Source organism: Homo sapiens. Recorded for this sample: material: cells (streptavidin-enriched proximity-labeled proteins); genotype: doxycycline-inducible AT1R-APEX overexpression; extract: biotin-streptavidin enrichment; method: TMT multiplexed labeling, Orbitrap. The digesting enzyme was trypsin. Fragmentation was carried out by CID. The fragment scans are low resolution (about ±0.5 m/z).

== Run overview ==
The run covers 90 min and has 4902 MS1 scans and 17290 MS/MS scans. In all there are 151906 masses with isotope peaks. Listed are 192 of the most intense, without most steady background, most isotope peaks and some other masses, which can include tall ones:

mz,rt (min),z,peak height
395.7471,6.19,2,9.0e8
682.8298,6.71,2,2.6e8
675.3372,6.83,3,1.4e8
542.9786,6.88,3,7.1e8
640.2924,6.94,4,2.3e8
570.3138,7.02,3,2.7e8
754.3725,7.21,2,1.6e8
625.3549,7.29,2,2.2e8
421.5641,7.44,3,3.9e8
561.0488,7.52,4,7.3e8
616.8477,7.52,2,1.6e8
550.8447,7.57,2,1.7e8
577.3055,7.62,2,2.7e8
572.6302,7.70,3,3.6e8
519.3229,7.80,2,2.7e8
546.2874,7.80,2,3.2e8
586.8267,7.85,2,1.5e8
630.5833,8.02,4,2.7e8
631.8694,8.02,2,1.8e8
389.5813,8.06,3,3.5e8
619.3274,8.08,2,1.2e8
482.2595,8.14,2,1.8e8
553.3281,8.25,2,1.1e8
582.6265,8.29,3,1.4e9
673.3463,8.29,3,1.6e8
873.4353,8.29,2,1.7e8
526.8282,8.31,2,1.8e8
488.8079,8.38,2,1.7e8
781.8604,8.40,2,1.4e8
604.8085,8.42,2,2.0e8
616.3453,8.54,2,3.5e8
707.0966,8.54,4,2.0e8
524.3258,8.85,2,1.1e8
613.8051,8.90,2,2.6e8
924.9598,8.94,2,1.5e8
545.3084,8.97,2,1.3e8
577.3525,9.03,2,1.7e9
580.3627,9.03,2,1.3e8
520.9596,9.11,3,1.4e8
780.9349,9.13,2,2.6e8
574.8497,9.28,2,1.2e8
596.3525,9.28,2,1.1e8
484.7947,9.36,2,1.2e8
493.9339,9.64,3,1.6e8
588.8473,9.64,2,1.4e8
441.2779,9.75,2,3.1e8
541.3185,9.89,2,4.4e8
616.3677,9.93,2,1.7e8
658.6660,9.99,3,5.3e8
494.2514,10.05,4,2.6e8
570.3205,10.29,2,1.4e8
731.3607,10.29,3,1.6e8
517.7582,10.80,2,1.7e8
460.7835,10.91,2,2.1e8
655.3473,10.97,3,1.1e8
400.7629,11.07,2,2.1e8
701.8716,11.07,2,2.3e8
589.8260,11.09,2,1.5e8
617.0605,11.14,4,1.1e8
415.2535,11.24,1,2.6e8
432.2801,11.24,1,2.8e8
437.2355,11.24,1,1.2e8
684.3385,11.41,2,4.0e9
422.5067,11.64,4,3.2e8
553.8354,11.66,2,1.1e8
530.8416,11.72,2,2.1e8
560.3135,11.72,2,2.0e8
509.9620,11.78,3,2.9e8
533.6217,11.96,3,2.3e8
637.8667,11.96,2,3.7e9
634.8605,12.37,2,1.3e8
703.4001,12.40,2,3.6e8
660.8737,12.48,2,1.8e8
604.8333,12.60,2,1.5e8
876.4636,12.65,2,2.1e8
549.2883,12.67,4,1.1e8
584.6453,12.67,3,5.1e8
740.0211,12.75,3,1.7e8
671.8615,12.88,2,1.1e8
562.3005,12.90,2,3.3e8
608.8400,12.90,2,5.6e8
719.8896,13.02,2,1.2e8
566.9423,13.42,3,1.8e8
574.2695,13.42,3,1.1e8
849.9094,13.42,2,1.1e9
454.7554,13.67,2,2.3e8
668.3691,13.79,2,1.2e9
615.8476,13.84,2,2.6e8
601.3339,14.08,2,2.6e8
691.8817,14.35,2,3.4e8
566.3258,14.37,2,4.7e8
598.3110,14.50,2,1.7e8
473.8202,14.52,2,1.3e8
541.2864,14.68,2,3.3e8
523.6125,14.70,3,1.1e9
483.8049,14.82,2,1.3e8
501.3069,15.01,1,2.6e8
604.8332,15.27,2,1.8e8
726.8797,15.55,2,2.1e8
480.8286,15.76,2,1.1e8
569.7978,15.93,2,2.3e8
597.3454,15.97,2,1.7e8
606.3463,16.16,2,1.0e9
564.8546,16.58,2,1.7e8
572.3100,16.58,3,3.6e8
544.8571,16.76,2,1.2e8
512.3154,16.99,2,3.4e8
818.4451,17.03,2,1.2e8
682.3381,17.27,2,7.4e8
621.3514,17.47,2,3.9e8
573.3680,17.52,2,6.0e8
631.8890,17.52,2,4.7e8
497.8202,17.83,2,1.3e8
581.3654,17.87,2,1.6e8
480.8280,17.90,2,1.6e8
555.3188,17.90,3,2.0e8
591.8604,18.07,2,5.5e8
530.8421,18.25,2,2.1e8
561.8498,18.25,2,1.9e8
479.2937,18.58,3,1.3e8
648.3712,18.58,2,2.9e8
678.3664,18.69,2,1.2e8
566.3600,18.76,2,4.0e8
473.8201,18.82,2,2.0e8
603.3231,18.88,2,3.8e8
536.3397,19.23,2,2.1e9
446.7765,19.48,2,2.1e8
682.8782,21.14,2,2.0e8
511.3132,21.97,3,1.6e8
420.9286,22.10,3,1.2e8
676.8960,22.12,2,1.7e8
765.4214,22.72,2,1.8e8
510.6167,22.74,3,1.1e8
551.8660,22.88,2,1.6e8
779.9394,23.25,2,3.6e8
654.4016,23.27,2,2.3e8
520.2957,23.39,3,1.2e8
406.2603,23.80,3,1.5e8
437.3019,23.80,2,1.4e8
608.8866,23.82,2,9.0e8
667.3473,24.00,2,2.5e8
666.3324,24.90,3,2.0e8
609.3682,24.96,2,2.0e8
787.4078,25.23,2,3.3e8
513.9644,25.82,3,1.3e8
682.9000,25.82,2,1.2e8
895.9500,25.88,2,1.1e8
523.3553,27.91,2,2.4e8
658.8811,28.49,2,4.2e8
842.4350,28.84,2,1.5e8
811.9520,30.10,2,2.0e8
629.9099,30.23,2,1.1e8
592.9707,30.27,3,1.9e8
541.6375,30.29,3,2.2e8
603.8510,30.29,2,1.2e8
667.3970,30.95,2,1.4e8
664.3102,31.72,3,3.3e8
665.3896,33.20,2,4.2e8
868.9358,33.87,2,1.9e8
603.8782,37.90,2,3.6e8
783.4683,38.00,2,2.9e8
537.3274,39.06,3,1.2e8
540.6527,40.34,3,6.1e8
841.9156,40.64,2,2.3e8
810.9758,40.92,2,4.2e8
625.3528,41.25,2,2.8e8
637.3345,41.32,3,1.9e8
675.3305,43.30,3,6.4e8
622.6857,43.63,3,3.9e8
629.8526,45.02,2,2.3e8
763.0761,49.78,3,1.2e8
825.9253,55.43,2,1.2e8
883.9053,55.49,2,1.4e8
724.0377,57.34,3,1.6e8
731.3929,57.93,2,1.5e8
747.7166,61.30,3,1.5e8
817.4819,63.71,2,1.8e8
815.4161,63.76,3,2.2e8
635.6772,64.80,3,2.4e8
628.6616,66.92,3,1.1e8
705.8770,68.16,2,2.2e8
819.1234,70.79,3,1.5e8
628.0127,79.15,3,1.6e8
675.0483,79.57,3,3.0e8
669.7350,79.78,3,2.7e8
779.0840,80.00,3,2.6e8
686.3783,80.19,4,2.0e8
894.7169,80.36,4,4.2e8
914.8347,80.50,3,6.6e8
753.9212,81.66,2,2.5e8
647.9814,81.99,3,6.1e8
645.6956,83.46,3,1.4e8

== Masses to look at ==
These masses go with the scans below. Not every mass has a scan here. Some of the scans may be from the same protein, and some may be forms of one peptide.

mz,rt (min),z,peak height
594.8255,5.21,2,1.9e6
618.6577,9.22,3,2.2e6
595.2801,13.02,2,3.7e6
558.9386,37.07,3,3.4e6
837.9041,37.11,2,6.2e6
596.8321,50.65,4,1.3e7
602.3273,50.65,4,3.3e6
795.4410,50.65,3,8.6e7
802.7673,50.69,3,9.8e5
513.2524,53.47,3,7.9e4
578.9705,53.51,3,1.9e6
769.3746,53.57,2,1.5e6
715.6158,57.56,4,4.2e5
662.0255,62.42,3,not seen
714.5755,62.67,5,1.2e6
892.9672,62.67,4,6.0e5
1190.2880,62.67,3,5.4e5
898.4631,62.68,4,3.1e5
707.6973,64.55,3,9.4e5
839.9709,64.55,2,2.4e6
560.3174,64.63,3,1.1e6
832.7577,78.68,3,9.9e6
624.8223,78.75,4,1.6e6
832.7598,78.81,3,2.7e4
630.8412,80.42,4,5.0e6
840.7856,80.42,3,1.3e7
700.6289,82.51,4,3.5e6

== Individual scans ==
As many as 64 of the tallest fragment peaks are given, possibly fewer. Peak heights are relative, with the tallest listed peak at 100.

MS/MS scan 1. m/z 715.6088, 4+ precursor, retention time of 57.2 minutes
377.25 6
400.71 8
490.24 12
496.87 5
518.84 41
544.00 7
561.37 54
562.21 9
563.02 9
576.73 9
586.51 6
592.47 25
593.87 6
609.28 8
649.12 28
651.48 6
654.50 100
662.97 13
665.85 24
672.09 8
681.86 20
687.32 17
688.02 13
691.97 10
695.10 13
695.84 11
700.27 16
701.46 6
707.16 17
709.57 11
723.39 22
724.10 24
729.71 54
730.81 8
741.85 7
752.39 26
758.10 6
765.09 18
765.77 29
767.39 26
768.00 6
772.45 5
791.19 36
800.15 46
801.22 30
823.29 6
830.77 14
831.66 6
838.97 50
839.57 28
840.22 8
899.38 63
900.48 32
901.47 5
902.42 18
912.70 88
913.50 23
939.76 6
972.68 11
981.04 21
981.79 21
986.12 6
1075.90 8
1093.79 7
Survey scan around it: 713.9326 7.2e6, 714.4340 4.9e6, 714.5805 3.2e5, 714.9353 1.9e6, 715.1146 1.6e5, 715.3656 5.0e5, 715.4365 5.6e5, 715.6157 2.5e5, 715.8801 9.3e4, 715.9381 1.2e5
Marked peaks: y2 = 490.24, b7^2 or y7^2 = 518.84, y3 = 561.37, y3+i = 562.21, b8^2 = 592.47, y14^3 = 654.50, b9^2 = 665.85, y11^2 = 765.77, b5 = 800.15, b5+i = 801.22, y12^2 = 838.97, b6 = 899.38, b6+i = 900.48, y13^2 or b13^2 = 912.70, y14^2 = 981.04, b14^2 = 986.12
Sequence: (tmt)-NVNNEVHFFENNNFNTIANK(tmt), carrying a sodium ion in place of a proton (+21.982 Da) at an undetermined site
Estimated probability: 0.90
Competing matches: -
Protein: Eukaryotic translation initiation factor 2A (EIF2A, Q9BY44)

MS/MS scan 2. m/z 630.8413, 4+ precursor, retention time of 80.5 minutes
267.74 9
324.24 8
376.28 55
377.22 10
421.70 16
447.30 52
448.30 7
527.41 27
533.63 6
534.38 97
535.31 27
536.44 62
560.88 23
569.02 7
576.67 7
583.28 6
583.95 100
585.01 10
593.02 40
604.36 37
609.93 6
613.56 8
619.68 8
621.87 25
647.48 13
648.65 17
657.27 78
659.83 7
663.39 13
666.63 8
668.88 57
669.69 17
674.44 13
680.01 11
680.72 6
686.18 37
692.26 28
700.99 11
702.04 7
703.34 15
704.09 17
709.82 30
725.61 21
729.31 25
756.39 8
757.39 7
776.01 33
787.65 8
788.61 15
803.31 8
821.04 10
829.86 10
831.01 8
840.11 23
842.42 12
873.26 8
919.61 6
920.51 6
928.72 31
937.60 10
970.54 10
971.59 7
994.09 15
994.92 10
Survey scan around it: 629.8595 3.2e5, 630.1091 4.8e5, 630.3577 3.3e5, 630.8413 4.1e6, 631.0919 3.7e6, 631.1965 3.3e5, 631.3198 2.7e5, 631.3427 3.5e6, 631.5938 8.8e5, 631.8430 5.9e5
Marked peaks: y3^2 = 267.74, y4^2 = 324.24, y1 = 376.28, y1+i = 377.22, y2 = 447.30, y2+i = 448.30, y3 = 534.38, y3+i = 535.31, y8^2 = 560.88, b3-NH3 = 583.28, b8^2 = 593.02, y9^2 = 604.36, y4 = 647.48, b9^2 = 657.27, y10-H2O^2 = 659.83, y10^2 = 668.88, b10^2 = 700.99, y11^2 = 725.61, b4 = 729.31, b11-H2O^2 = 756.39, y12^2 = 776.01, b12-H2O^2 = 821.04, b12^2 = 829.86, y13^2 = 840.11, b5 = 842.42, b14-H2O^2 = 928.72, b14^2 = 937.60, b6 = 970.54, b6+i = 971.59, b15^2 = 994.09
Sequence: (tmt)-LEQEIQTLESEESQISAK(tmt)
Estimated probability: 0.99
Competing matches: -
Protein: PALM2-AKAP2 fusion protein (PALM2AKAP2, Q9Y2D5)

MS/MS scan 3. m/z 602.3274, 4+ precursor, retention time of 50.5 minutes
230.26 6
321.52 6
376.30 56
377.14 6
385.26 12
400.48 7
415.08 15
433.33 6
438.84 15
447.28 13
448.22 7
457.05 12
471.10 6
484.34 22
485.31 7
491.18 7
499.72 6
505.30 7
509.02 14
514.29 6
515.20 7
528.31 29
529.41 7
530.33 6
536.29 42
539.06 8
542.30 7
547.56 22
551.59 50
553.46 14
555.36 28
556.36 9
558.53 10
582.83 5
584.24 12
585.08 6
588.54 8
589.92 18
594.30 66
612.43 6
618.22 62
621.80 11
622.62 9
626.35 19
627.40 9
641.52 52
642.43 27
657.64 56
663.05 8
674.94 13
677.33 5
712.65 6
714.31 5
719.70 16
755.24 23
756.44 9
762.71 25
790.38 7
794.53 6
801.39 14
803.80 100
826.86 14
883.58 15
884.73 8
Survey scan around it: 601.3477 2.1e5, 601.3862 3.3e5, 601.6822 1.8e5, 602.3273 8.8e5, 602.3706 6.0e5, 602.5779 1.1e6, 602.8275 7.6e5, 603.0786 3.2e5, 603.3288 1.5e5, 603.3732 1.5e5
Marked peaks: none
Sequence: unknown

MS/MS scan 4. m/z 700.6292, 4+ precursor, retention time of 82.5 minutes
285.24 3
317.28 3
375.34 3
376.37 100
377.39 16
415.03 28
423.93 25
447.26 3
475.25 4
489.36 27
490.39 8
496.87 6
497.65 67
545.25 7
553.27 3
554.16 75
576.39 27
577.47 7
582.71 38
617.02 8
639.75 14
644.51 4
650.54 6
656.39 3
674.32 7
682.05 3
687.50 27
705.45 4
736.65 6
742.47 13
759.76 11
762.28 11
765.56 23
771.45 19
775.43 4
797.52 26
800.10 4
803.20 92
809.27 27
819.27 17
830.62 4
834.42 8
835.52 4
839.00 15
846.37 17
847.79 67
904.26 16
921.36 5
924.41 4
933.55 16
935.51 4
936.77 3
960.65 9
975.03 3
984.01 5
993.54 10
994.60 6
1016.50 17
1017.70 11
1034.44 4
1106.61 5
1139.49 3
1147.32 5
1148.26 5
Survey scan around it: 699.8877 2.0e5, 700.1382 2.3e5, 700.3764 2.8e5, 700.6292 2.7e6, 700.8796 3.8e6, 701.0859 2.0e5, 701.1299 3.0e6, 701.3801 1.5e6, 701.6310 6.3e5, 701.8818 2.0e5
Marked peaks: b1 = 317.28, y1 = 376.37, y1+i = 377.39, b6^2 = 423.93, y2 = 489.36, y2+i = 490.39, y3 = 576.39, y3+i = 577.47, b10^2 = 639.75, b4-H2O = 656.39, b4 = 674.32, y11^2 = 762.28, b5 = 775.43, y12^2 = 819.27, y5 = 834.42, y5+i = 835.52, b6 = 846.37, y13^2 = 847.79, y14^2 = 904.26, y6 = 935.51, b7 = 993.54, b7+i = 994.60, y7-H2O = 1016.50, b8 = 1106.61
Sequence: (tmt)-SPPYTAFLGNLPYDVTEESIK(tmt)
Estimated probability: 0.99
Competing matches: -
Protein: Eukaryotic translation initiation factor 4B (EIF4B, P23588)

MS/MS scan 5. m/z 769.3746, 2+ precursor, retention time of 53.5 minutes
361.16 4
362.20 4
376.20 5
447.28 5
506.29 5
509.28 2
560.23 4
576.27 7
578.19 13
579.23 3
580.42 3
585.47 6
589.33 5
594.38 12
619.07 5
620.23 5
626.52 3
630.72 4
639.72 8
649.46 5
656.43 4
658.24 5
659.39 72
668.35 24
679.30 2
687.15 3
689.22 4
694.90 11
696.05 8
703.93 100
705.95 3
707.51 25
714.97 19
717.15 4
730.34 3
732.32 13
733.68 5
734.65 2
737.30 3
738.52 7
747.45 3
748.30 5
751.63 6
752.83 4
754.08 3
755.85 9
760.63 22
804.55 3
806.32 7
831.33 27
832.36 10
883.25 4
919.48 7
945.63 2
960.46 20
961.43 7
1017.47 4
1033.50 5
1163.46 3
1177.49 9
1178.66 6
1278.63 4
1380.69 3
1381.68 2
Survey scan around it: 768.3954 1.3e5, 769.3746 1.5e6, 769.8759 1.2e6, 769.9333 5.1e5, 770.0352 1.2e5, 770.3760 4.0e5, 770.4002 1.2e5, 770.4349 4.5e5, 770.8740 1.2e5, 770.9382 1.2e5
Marked peaks: y6-H2O = 560.23, y6 = 578.19, y6+i = 579.23, y7-H2O = 689.22, b4 = 732.32, precursor-H2O^2 = 760.63, y8 = 806.32, b5 = 831.33, b5+i = 832.36, y9 = 919.48, b6 = 960.46, b6+i = 961.43, b7 = 1017.47, y11 or b8 = 1177.49, b9 = 1278.63
Sequence: (tmt)-MEEIVEGC(cam)TGAL
Estimated probability: 0.99
Competing matches: -
Protein: Junction plakoglobin (JUP, P14923) (or a close relative)

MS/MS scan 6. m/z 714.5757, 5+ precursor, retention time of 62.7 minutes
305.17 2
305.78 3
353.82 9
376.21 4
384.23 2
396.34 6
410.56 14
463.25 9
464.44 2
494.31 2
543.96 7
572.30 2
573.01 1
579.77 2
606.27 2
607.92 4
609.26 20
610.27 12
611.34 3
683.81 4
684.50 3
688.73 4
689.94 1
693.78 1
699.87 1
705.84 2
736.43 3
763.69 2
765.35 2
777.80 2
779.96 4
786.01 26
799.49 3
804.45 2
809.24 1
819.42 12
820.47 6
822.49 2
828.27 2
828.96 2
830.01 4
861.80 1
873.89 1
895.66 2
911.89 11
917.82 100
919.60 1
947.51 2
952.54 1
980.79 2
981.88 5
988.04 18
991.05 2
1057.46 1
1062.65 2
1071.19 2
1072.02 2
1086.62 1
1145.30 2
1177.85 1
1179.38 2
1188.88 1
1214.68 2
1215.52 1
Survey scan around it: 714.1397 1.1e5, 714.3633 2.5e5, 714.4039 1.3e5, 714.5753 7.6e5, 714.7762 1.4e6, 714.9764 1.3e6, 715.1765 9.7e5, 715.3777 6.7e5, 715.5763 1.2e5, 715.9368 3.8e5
Marked peaks: y3^2 = 305.78, b5^2 = 353.82, y1 = 376.21, y2 = 463.25, y2+i = 464.44, y8^2 = 572.30, b4 = 609.26, y11^2 = 765.35, y19^3 = 786.01, b6 = 819.42, b6+i = 820.47, y12^2 = 830.01, y23^3 = 917.82
Sequence: (tmt)-GPPQPLPAVQPSGPINMEETRPEGSYFSK(tmt)
Estimated probability: 0.99
Competing matches: -
Protein: PALM2-AKAP2 fusion protein (PALM2AKAP2, Q9Y2D5)

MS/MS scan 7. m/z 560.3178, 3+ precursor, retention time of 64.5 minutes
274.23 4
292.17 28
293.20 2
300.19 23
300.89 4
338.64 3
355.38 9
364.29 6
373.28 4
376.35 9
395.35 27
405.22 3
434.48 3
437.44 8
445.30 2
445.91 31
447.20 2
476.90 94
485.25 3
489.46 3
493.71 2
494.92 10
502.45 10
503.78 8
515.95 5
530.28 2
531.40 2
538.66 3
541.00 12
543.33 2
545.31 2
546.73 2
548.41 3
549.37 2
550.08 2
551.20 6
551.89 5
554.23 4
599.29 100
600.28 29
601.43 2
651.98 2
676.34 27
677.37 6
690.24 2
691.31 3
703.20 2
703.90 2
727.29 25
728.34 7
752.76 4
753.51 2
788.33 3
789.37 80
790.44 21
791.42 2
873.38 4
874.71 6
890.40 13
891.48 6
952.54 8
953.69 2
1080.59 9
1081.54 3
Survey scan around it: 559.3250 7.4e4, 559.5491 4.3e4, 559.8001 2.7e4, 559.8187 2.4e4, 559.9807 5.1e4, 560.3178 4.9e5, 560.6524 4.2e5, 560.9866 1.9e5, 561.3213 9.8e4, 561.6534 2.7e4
Marked peaks: y2 = 274.23, y5^2 = 300.19, y6-H2O^2 = 355.38, y6^2 = 364.29, y3 = 373.28, b5^2 = 395.35, y7^2 = 445.91, b6^2 = 476.90, y4-NH3 = 485.25, y8^2 = 502.45, b7^2 = 541.00, y5 = 599.29, y5+i = 600.28, b4 = 676.34, b4+i = 677.37, y6 = 727.29, y6+i = 728.34, b5 = 789.37, b5+i = 790.44, y7-NH3 = 873.38, y7 = 890.40, y7+i = 891.48, b6 = 952.54, b6+i = 953.69, b7 = 1080.59, b7+i = 1081.54
Sequence: (tmt)-GFELLYQPEVVR
Estimated probability: 0.99
Competing matches: -
Protein: Splicing regulator ARVCF (ARVCF, O00192)

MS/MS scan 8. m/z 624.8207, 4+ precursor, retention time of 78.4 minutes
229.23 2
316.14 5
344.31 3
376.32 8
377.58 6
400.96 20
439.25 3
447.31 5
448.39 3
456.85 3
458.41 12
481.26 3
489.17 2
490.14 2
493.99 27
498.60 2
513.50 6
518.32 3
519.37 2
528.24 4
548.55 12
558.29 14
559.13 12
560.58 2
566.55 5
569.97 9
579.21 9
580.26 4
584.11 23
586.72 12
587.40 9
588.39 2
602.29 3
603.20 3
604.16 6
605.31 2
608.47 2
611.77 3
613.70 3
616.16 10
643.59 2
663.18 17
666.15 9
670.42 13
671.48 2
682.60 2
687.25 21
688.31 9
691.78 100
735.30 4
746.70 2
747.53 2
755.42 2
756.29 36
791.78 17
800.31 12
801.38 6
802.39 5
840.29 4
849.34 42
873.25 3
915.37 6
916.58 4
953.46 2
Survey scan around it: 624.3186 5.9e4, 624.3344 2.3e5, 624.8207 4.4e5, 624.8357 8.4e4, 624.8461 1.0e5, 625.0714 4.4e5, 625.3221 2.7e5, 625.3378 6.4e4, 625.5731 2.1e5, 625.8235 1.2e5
Marked peaks: b7^2 = 458.41, y9^2 = 548.55, b9^2 = 558.29, y10^2 = 584.11, b10^2 = 586.72, b4 = 616.16, y12^2 = 663.18, y19^3 or b12^2 = 666.15, b5 = 687.25, b5+i = 688.31, y13^2 = 691.78, y14^2 = 756.29, y15^2 = 791.78, b6 = 800.31, b6+i = 801.38, y16^2 = 849.34, b7 = 915.37
Sequence: (tmt)-EAADAIDAEGASAPLMELLHSR
Estimated probability: 0.99
Competing matches: -
Protein: Junction plakoglobin (JUP, P14923)

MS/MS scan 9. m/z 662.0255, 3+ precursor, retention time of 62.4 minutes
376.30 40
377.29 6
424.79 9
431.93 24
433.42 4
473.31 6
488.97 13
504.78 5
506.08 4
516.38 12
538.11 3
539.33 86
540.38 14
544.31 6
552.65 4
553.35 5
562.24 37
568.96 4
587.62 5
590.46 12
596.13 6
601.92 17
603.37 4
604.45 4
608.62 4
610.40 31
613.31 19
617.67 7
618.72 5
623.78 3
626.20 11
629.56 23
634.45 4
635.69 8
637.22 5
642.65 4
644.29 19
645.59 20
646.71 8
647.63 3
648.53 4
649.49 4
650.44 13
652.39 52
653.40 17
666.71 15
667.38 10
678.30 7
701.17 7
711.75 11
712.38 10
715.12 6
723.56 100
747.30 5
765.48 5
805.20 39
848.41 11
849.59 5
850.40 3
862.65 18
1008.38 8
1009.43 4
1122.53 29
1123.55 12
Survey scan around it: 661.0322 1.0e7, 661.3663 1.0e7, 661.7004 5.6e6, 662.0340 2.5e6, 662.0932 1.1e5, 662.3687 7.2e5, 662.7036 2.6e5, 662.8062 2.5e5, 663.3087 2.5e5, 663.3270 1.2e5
Marked peaks: y1 = 376.30, y1+i = 377.29, b5^2 = 424.79, y5^2 = 431.93, y6^2 = 488.97, b6^2 = 504.78, y2 = 539.33, y2+i = 540.38, b7^2 = 562.24, y7^2 = 568.96, b8^2 = 610.40, y3-H2O = 634.45, y3 = 652.39, y3+i = 653.40, b9^2 = 666.71, b10^2 = 723.56, y4 = 765.48, b11^2 = 805.20, b5 = 848.41, b5+i = 849.59, y5 = 862.65, b6 = 1008.38, b6+i = 1009.43, b7 = 1122.53, b7+i = 1123.55
Sequence: (tmt)-ELDNFC(cam)NPIIYK(tmt)
Estimated probability: 0.99
Competing matches: -
Protein: Heat shock 70 kDa protein 4L (HSPA4L, O95757)

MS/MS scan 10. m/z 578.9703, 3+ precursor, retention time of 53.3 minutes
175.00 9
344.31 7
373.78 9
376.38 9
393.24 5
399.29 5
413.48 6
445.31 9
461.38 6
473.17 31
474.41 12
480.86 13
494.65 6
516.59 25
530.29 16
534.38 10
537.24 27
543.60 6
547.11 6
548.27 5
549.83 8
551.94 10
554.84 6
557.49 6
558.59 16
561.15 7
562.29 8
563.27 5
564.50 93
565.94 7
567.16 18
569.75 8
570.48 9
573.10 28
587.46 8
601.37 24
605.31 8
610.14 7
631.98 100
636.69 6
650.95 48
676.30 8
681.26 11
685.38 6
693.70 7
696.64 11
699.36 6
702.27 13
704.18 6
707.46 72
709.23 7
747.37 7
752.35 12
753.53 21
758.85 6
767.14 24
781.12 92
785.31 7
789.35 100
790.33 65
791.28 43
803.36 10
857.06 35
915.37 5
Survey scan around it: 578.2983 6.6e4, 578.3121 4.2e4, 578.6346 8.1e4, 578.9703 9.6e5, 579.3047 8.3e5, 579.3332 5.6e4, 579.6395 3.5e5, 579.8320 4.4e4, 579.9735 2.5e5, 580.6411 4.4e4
Marked peaks: none
Sequence: unidentified

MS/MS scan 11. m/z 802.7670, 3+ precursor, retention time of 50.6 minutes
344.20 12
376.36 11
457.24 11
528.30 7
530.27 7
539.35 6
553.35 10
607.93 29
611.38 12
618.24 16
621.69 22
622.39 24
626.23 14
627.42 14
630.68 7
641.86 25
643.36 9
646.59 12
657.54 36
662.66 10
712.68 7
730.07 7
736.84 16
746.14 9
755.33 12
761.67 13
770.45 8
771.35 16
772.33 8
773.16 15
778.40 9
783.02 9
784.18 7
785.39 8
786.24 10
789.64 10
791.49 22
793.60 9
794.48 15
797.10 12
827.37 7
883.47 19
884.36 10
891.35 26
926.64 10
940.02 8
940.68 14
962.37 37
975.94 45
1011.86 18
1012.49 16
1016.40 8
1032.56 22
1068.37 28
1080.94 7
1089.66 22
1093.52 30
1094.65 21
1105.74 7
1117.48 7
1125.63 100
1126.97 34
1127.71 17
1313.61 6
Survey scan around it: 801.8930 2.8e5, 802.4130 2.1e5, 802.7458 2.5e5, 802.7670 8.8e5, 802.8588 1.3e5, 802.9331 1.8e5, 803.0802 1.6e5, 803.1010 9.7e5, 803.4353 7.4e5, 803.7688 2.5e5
Marked peaks: none
Sequence: unassigned

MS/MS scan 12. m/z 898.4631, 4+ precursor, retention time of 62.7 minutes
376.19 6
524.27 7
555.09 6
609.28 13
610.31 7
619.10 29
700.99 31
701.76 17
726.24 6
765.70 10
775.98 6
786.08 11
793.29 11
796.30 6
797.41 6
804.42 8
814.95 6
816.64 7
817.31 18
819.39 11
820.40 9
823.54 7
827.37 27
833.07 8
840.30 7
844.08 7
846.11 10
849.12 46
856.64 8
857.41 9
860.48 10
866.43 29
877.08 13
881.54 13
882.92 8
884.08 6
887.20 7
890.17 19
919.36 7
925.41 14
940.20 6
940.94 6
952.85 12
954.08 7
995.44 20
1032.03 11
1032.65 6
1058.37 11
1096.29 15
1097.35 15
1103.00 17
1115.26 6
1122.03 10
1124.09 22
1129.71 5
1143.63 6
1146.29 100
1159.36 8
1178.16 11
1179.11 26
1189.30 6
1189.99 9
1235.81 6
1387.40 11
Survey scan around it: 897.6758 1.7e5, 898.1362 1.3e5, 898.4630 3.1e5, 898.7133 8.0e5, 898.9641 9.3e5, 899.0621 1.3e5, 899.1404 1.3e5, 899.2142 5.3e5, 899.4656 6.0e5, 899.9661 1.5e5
Marked peaks: y1 = 376.19, b4 = 609.28, y10^2 = 700.99, y11^2 = 765.70, y19^3 = 793.29, b6 = 819.39, y5 = 860.48, b16-H2O^2 = 881.54, b19^2 = 1096.29, y8 = 1143.63, b20^2 = 1146.29, y19^2 = 1189.30
Sequence: (tmt)-GPPQPLPAVQPSGPINMEETRPEGSYFSK(tmt) and a sodium ion in place of a proton (+21.982 Da), position not fixed by the fragments
Estimated probability: 0.40
Competing matches: other [0.60]
Protein: PALM2-AKAP2 fusion protein (PALM2AKAP2, Q9Y2D5), if the peptide is right

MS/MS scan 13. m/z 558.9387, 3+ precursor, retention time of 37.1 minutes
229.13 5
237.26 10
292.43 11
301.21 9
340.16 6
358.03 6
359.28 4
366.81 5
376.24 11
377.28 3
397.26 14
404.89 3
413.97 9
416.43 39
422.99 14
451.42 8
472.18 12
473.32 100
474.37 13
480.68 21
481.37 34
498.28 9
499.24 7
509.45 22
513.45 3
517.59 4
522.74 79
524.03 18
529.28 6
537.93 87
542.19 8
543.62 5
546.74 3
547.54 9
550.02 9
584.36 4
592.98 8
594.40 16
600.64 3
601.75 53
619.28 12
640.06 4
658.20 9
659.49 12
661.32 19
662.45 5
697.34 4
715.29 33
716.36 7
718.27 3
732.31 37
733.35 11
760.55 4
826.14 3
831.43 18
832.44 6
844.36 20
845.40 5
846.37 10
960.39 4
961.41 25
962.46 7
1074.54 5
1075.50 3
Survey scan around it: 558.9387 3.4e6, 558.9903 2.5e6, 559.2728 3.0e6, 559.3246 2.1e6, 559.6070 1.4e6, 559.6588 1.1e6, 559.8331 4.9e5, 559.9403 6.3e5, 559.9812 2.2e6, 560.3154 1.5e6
Compared with scan 5, the neutral mass is about 137.06 Da heavier. Shared peaks include that scan's b4, b5 and b6. Moved by the same mass: scan 5's y6 to 715.29 (y7 here).
Marked peaks: y3 = 340.16, y4 = 397.26, b5^2 = 416.43, y8^2 = 422.99, y9^2 or b2-H2O = 472.18, b6^2 = 480.68, y5 = 498.28, b7^2 = 509.45, y11-H2O^2 = 584.36, b3 = 619.28, y6 = 658.20, b10-H2O^2 = 659.49, y7-H2O = 697.34, y7 = 715.29, y7+i = 716.36, b4 = 732.31, b4+i = 733.35, b12^2 = 760.55, b5 = 831.43, b5+i = 832.44, y8 = 844.36, y8+i = 845.40, b6 = 960.39
Sequence: (tmt)-MEEIVEGC(cam)TGALH
Estimated probability: 0.99
Competing matches: -
Protein: Junction plakoglobin (JUP, P14923) (or a close relative)

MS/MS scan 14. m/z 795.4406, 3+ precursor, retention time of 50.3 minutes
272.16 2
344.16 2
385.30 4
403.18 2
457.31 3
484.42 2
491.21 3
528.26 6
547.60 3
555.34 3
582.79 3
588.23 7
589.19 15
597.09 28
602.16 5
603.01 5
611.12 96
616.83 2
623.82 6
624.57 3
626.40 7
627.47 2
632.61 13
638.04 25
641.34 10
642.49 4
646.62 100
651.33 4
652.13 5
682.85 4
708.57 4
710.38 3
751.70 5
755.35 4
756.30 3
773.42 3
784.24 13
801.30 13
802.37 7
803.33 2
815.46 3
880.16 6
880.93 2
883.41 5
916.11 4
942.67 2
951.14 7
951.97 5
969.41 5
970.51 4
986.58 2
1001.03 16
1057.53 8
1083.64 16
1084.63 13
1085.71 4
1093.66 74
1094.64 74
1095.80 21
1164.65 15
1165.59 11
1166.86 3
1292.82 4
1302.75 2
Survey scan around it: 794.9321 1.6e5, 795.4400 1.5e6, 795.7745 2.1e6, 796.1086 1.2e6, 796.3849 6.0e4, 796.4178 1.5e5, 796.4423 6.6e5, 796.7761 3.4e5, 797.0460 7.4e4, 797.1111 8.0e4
Marked peaks: y2 = 272.16, b1 = 344.16, y3 = 385.30, b2 = 457.31, y4 = 484.42, b3 = 528.26, y5 = 555.34, y11^2 = 582.79, b9^2 = 611.12, y6 = 626.40, y6+i = 627.47, b4 = 641.34, b4+i = 642.49, b10^2 = 646.62, y12^2 = 651.33, y13^2 = 708.57, y7 = 755.35, y7+i = 756.30, y15-NH3^2 or b5-NH3 = 784.24, b5 = 801.30, b5+i = 802.37, b13^2 = 815.46, b14^2 = 880.16, y8 = 883.41, b16^2 = 951.14, b7 = 969.41, b17^2 = 1001.03, b18^2 = 1057.53, b8 = 1083.64, b8+i = 1084.63, y10 = 1093.66, y11 = 1164.65, y11+i = 1165.59
Sequence: (tmt)-NLALC(cam)PANHAPLQEAAVIPR
Estimated probability: 0.99
Competing matches: -
Protein: Junction plakoglobin (JUP, P14923)

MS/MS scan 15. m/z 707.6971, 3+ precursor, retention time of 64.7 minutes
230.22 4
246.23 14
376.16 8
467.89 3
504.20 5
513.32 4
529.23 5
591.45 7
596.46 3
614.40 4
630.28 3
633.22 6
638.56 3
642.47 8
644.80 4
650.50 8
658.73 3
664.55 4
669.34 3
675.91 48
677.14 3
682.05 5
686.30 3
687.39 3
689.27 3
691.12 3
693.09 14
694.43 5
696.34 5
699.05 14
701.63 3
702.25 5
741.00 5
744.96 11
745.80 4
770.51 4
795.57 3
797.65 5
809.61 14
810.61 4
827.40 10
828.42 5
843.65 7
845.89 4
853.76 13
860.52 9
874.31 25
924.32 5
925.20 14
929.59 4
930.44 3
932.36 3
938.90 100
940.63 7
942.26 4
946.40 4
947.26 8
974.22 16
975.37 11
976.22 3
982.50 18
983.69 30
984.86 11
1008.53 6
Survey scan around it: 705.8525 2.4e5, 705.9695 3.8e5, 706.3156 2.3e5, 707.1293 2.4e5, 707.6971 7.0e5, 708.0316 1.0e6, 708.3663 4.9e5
Marked peaks: y2 = 246.23, y4 = 504.20, b2 = 529.23, y11^2 = 591.45, a3 = 614.40, y5 = 633.22, b3 = 642.47, y13^2 = 675.91, b12^2 = 744.96, b4 = 770.51, b13^2 or b5-H2O = 809.61, b5 = 827.40, b5+i = 828.42, y16^2 = 853.76, b14^2 = 874.31, b15^2 = 938.90, b6 = 940.63, b16^2 = 974.22
Sequence: (tmt)-WLLQGIPAGTAEEEEAR with a sodium ion in place of a proton (+21.982 Da); the site is not settled
Estimated probability: 0.90
Competing matches: -
Protein: PALM2-AKAP2 fusion protein (PALM2AKAP2, Q9Y2D5)

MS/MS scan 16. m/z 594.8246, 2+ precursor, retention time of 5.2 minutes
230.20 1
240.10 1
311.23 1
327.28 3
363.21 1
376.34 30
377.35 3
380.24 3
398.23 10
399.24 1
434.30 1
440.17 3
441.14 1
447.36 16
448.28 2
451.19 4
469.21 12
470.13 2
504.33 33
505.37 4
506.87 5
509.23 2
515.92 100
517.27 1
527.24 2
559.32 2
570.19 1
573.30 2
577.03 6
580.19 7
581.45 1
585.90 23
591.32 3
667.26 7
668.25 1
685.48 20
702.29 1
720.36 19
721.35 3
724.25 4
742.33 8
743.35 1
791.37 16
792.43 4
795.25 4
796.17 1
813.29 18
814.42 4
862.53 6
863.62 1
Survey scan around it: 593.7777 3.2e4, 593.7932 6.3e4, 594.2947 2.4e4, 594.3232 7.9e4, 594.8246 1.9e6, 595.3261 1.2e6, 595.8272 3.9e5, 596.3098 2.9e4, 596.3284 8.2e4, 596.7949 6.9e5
Marked peaks: none
Sequence: no peptide assigned

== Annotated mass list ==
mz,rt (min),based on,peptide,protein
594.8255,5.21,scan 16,unlabelled,-
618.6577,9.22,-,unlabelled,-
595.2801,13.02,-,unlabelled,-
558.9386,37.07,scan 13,(tmt)-MEEIVEGC(cam)TGALH,JUP (or a close relative)
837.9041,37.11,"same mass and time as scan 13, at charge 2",(tmt)-MEEIVEGC(cam)TGALH,JUP (or a close relative)
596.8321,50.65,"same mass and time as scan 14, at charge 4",(tmt)-NLALC(cam)PANHAPLQEAAVIPR,JUP
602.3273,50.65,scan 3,unlabelled,-
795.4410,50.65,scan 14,(tmt)-NLALC(cam)PANHAPLQEAAVIPR,JUP
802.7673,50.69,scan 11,unlabelled,-
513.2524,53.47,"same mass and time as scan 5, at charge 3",(tmt)-MEEIVEGC(cam)TGAL,JUP (or a close relative)
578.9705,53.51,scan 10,unlabelled,-
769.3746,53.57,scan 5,(tmt)-MEEIVEGC(cam)TGAL,JUP (or a close relative)
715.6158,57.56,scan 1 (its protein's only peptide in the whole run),"(tmt)-NVNNEVHFFENNNFNTIANK(tmt) and a sodium ion in place of a proton (+21.982 Da), position not fixed by the fragments",EIF2A (rests on one peptide)
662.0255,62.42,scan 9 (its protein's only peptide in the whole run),(tmt)-ELDNFC(cam)NPIIYK(tmt),HSPA4L (rests on one peptide)
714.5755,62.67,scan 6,(tmt)-GPPQPLPAVQPSGPINMEETRPEGSYFSK(tmt),PALM2AKAP2
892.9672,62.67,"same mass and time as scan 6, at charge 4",(tmt)-GPPQPLPAVQPSGPINMEETRPEGSYFSK(tmt),PALM2AKAP2
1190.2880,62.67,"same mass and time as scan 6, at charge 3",(tmt)-GPPQPLPAVQPSGPINMEETRPEGSYFSK(tmt),PALM2AKAP2
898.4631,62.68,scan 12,(tmt)-GPPQPLPAVQPSGPINMEETRPEGSYFSK(tmt) with a sodium ion in place of a proton (+21.982 Da) (unlocalised) (only a guess),"PALM2AKAP2, if the peptide is right"
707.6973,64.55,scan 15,(tmt)-WLLQGIPAGTAEEEEAR with a sodium ion in place of a proton (+21.982 Da) (unlocalised),PALM2AKAP2
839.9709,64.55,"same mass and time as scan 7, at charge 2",(tmt)-GFELLYQPEVVR,ARVCF
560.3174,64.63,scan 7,(tmt)-GFELLYQPEVVR,ARVCF
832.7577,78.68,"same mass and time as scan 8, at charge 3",(tmt)-EAADAIDAEGASAPLMELLHSR,JUP
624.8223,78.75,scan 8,(tmt)-EAADAIDAEGASAPLMELLHSR,JUP
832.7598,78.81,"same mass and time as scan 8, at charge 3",(tmt)-EAADAIDAEGASAPLMELLHSR,JUP
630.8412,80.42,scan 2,(tmt)-LEQEIQTLESEESQISAK(tmt),PALM2AKAP2
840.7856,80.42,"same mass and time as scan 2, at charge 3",(tmt)-LEQEIQTLESEESQISAK(tmt),PALM2AKAP2
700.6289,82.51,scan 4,(tmt)-SPPYTAFLGNLPYDVTEESIK(tmt),EIF4B

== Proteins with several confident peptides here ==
- Scans 2, 6 and 15: 3 peptides of PALM2-AKAP2 fusion protein (PALM2AKAP2, Q9Y2D5). These scans cover residues 50-66, 87-104 and 886-914 of its 1103 residues. Scan 12 may belong here too.
- Scans 5, 8, 13 and 14: 4 peptides of Junction plakoglobin (JUP, P14923). These scans cover residues 507-526, 556-568 and 616-637 of its 745 residues. 2 of the peptides could also come from a close relative.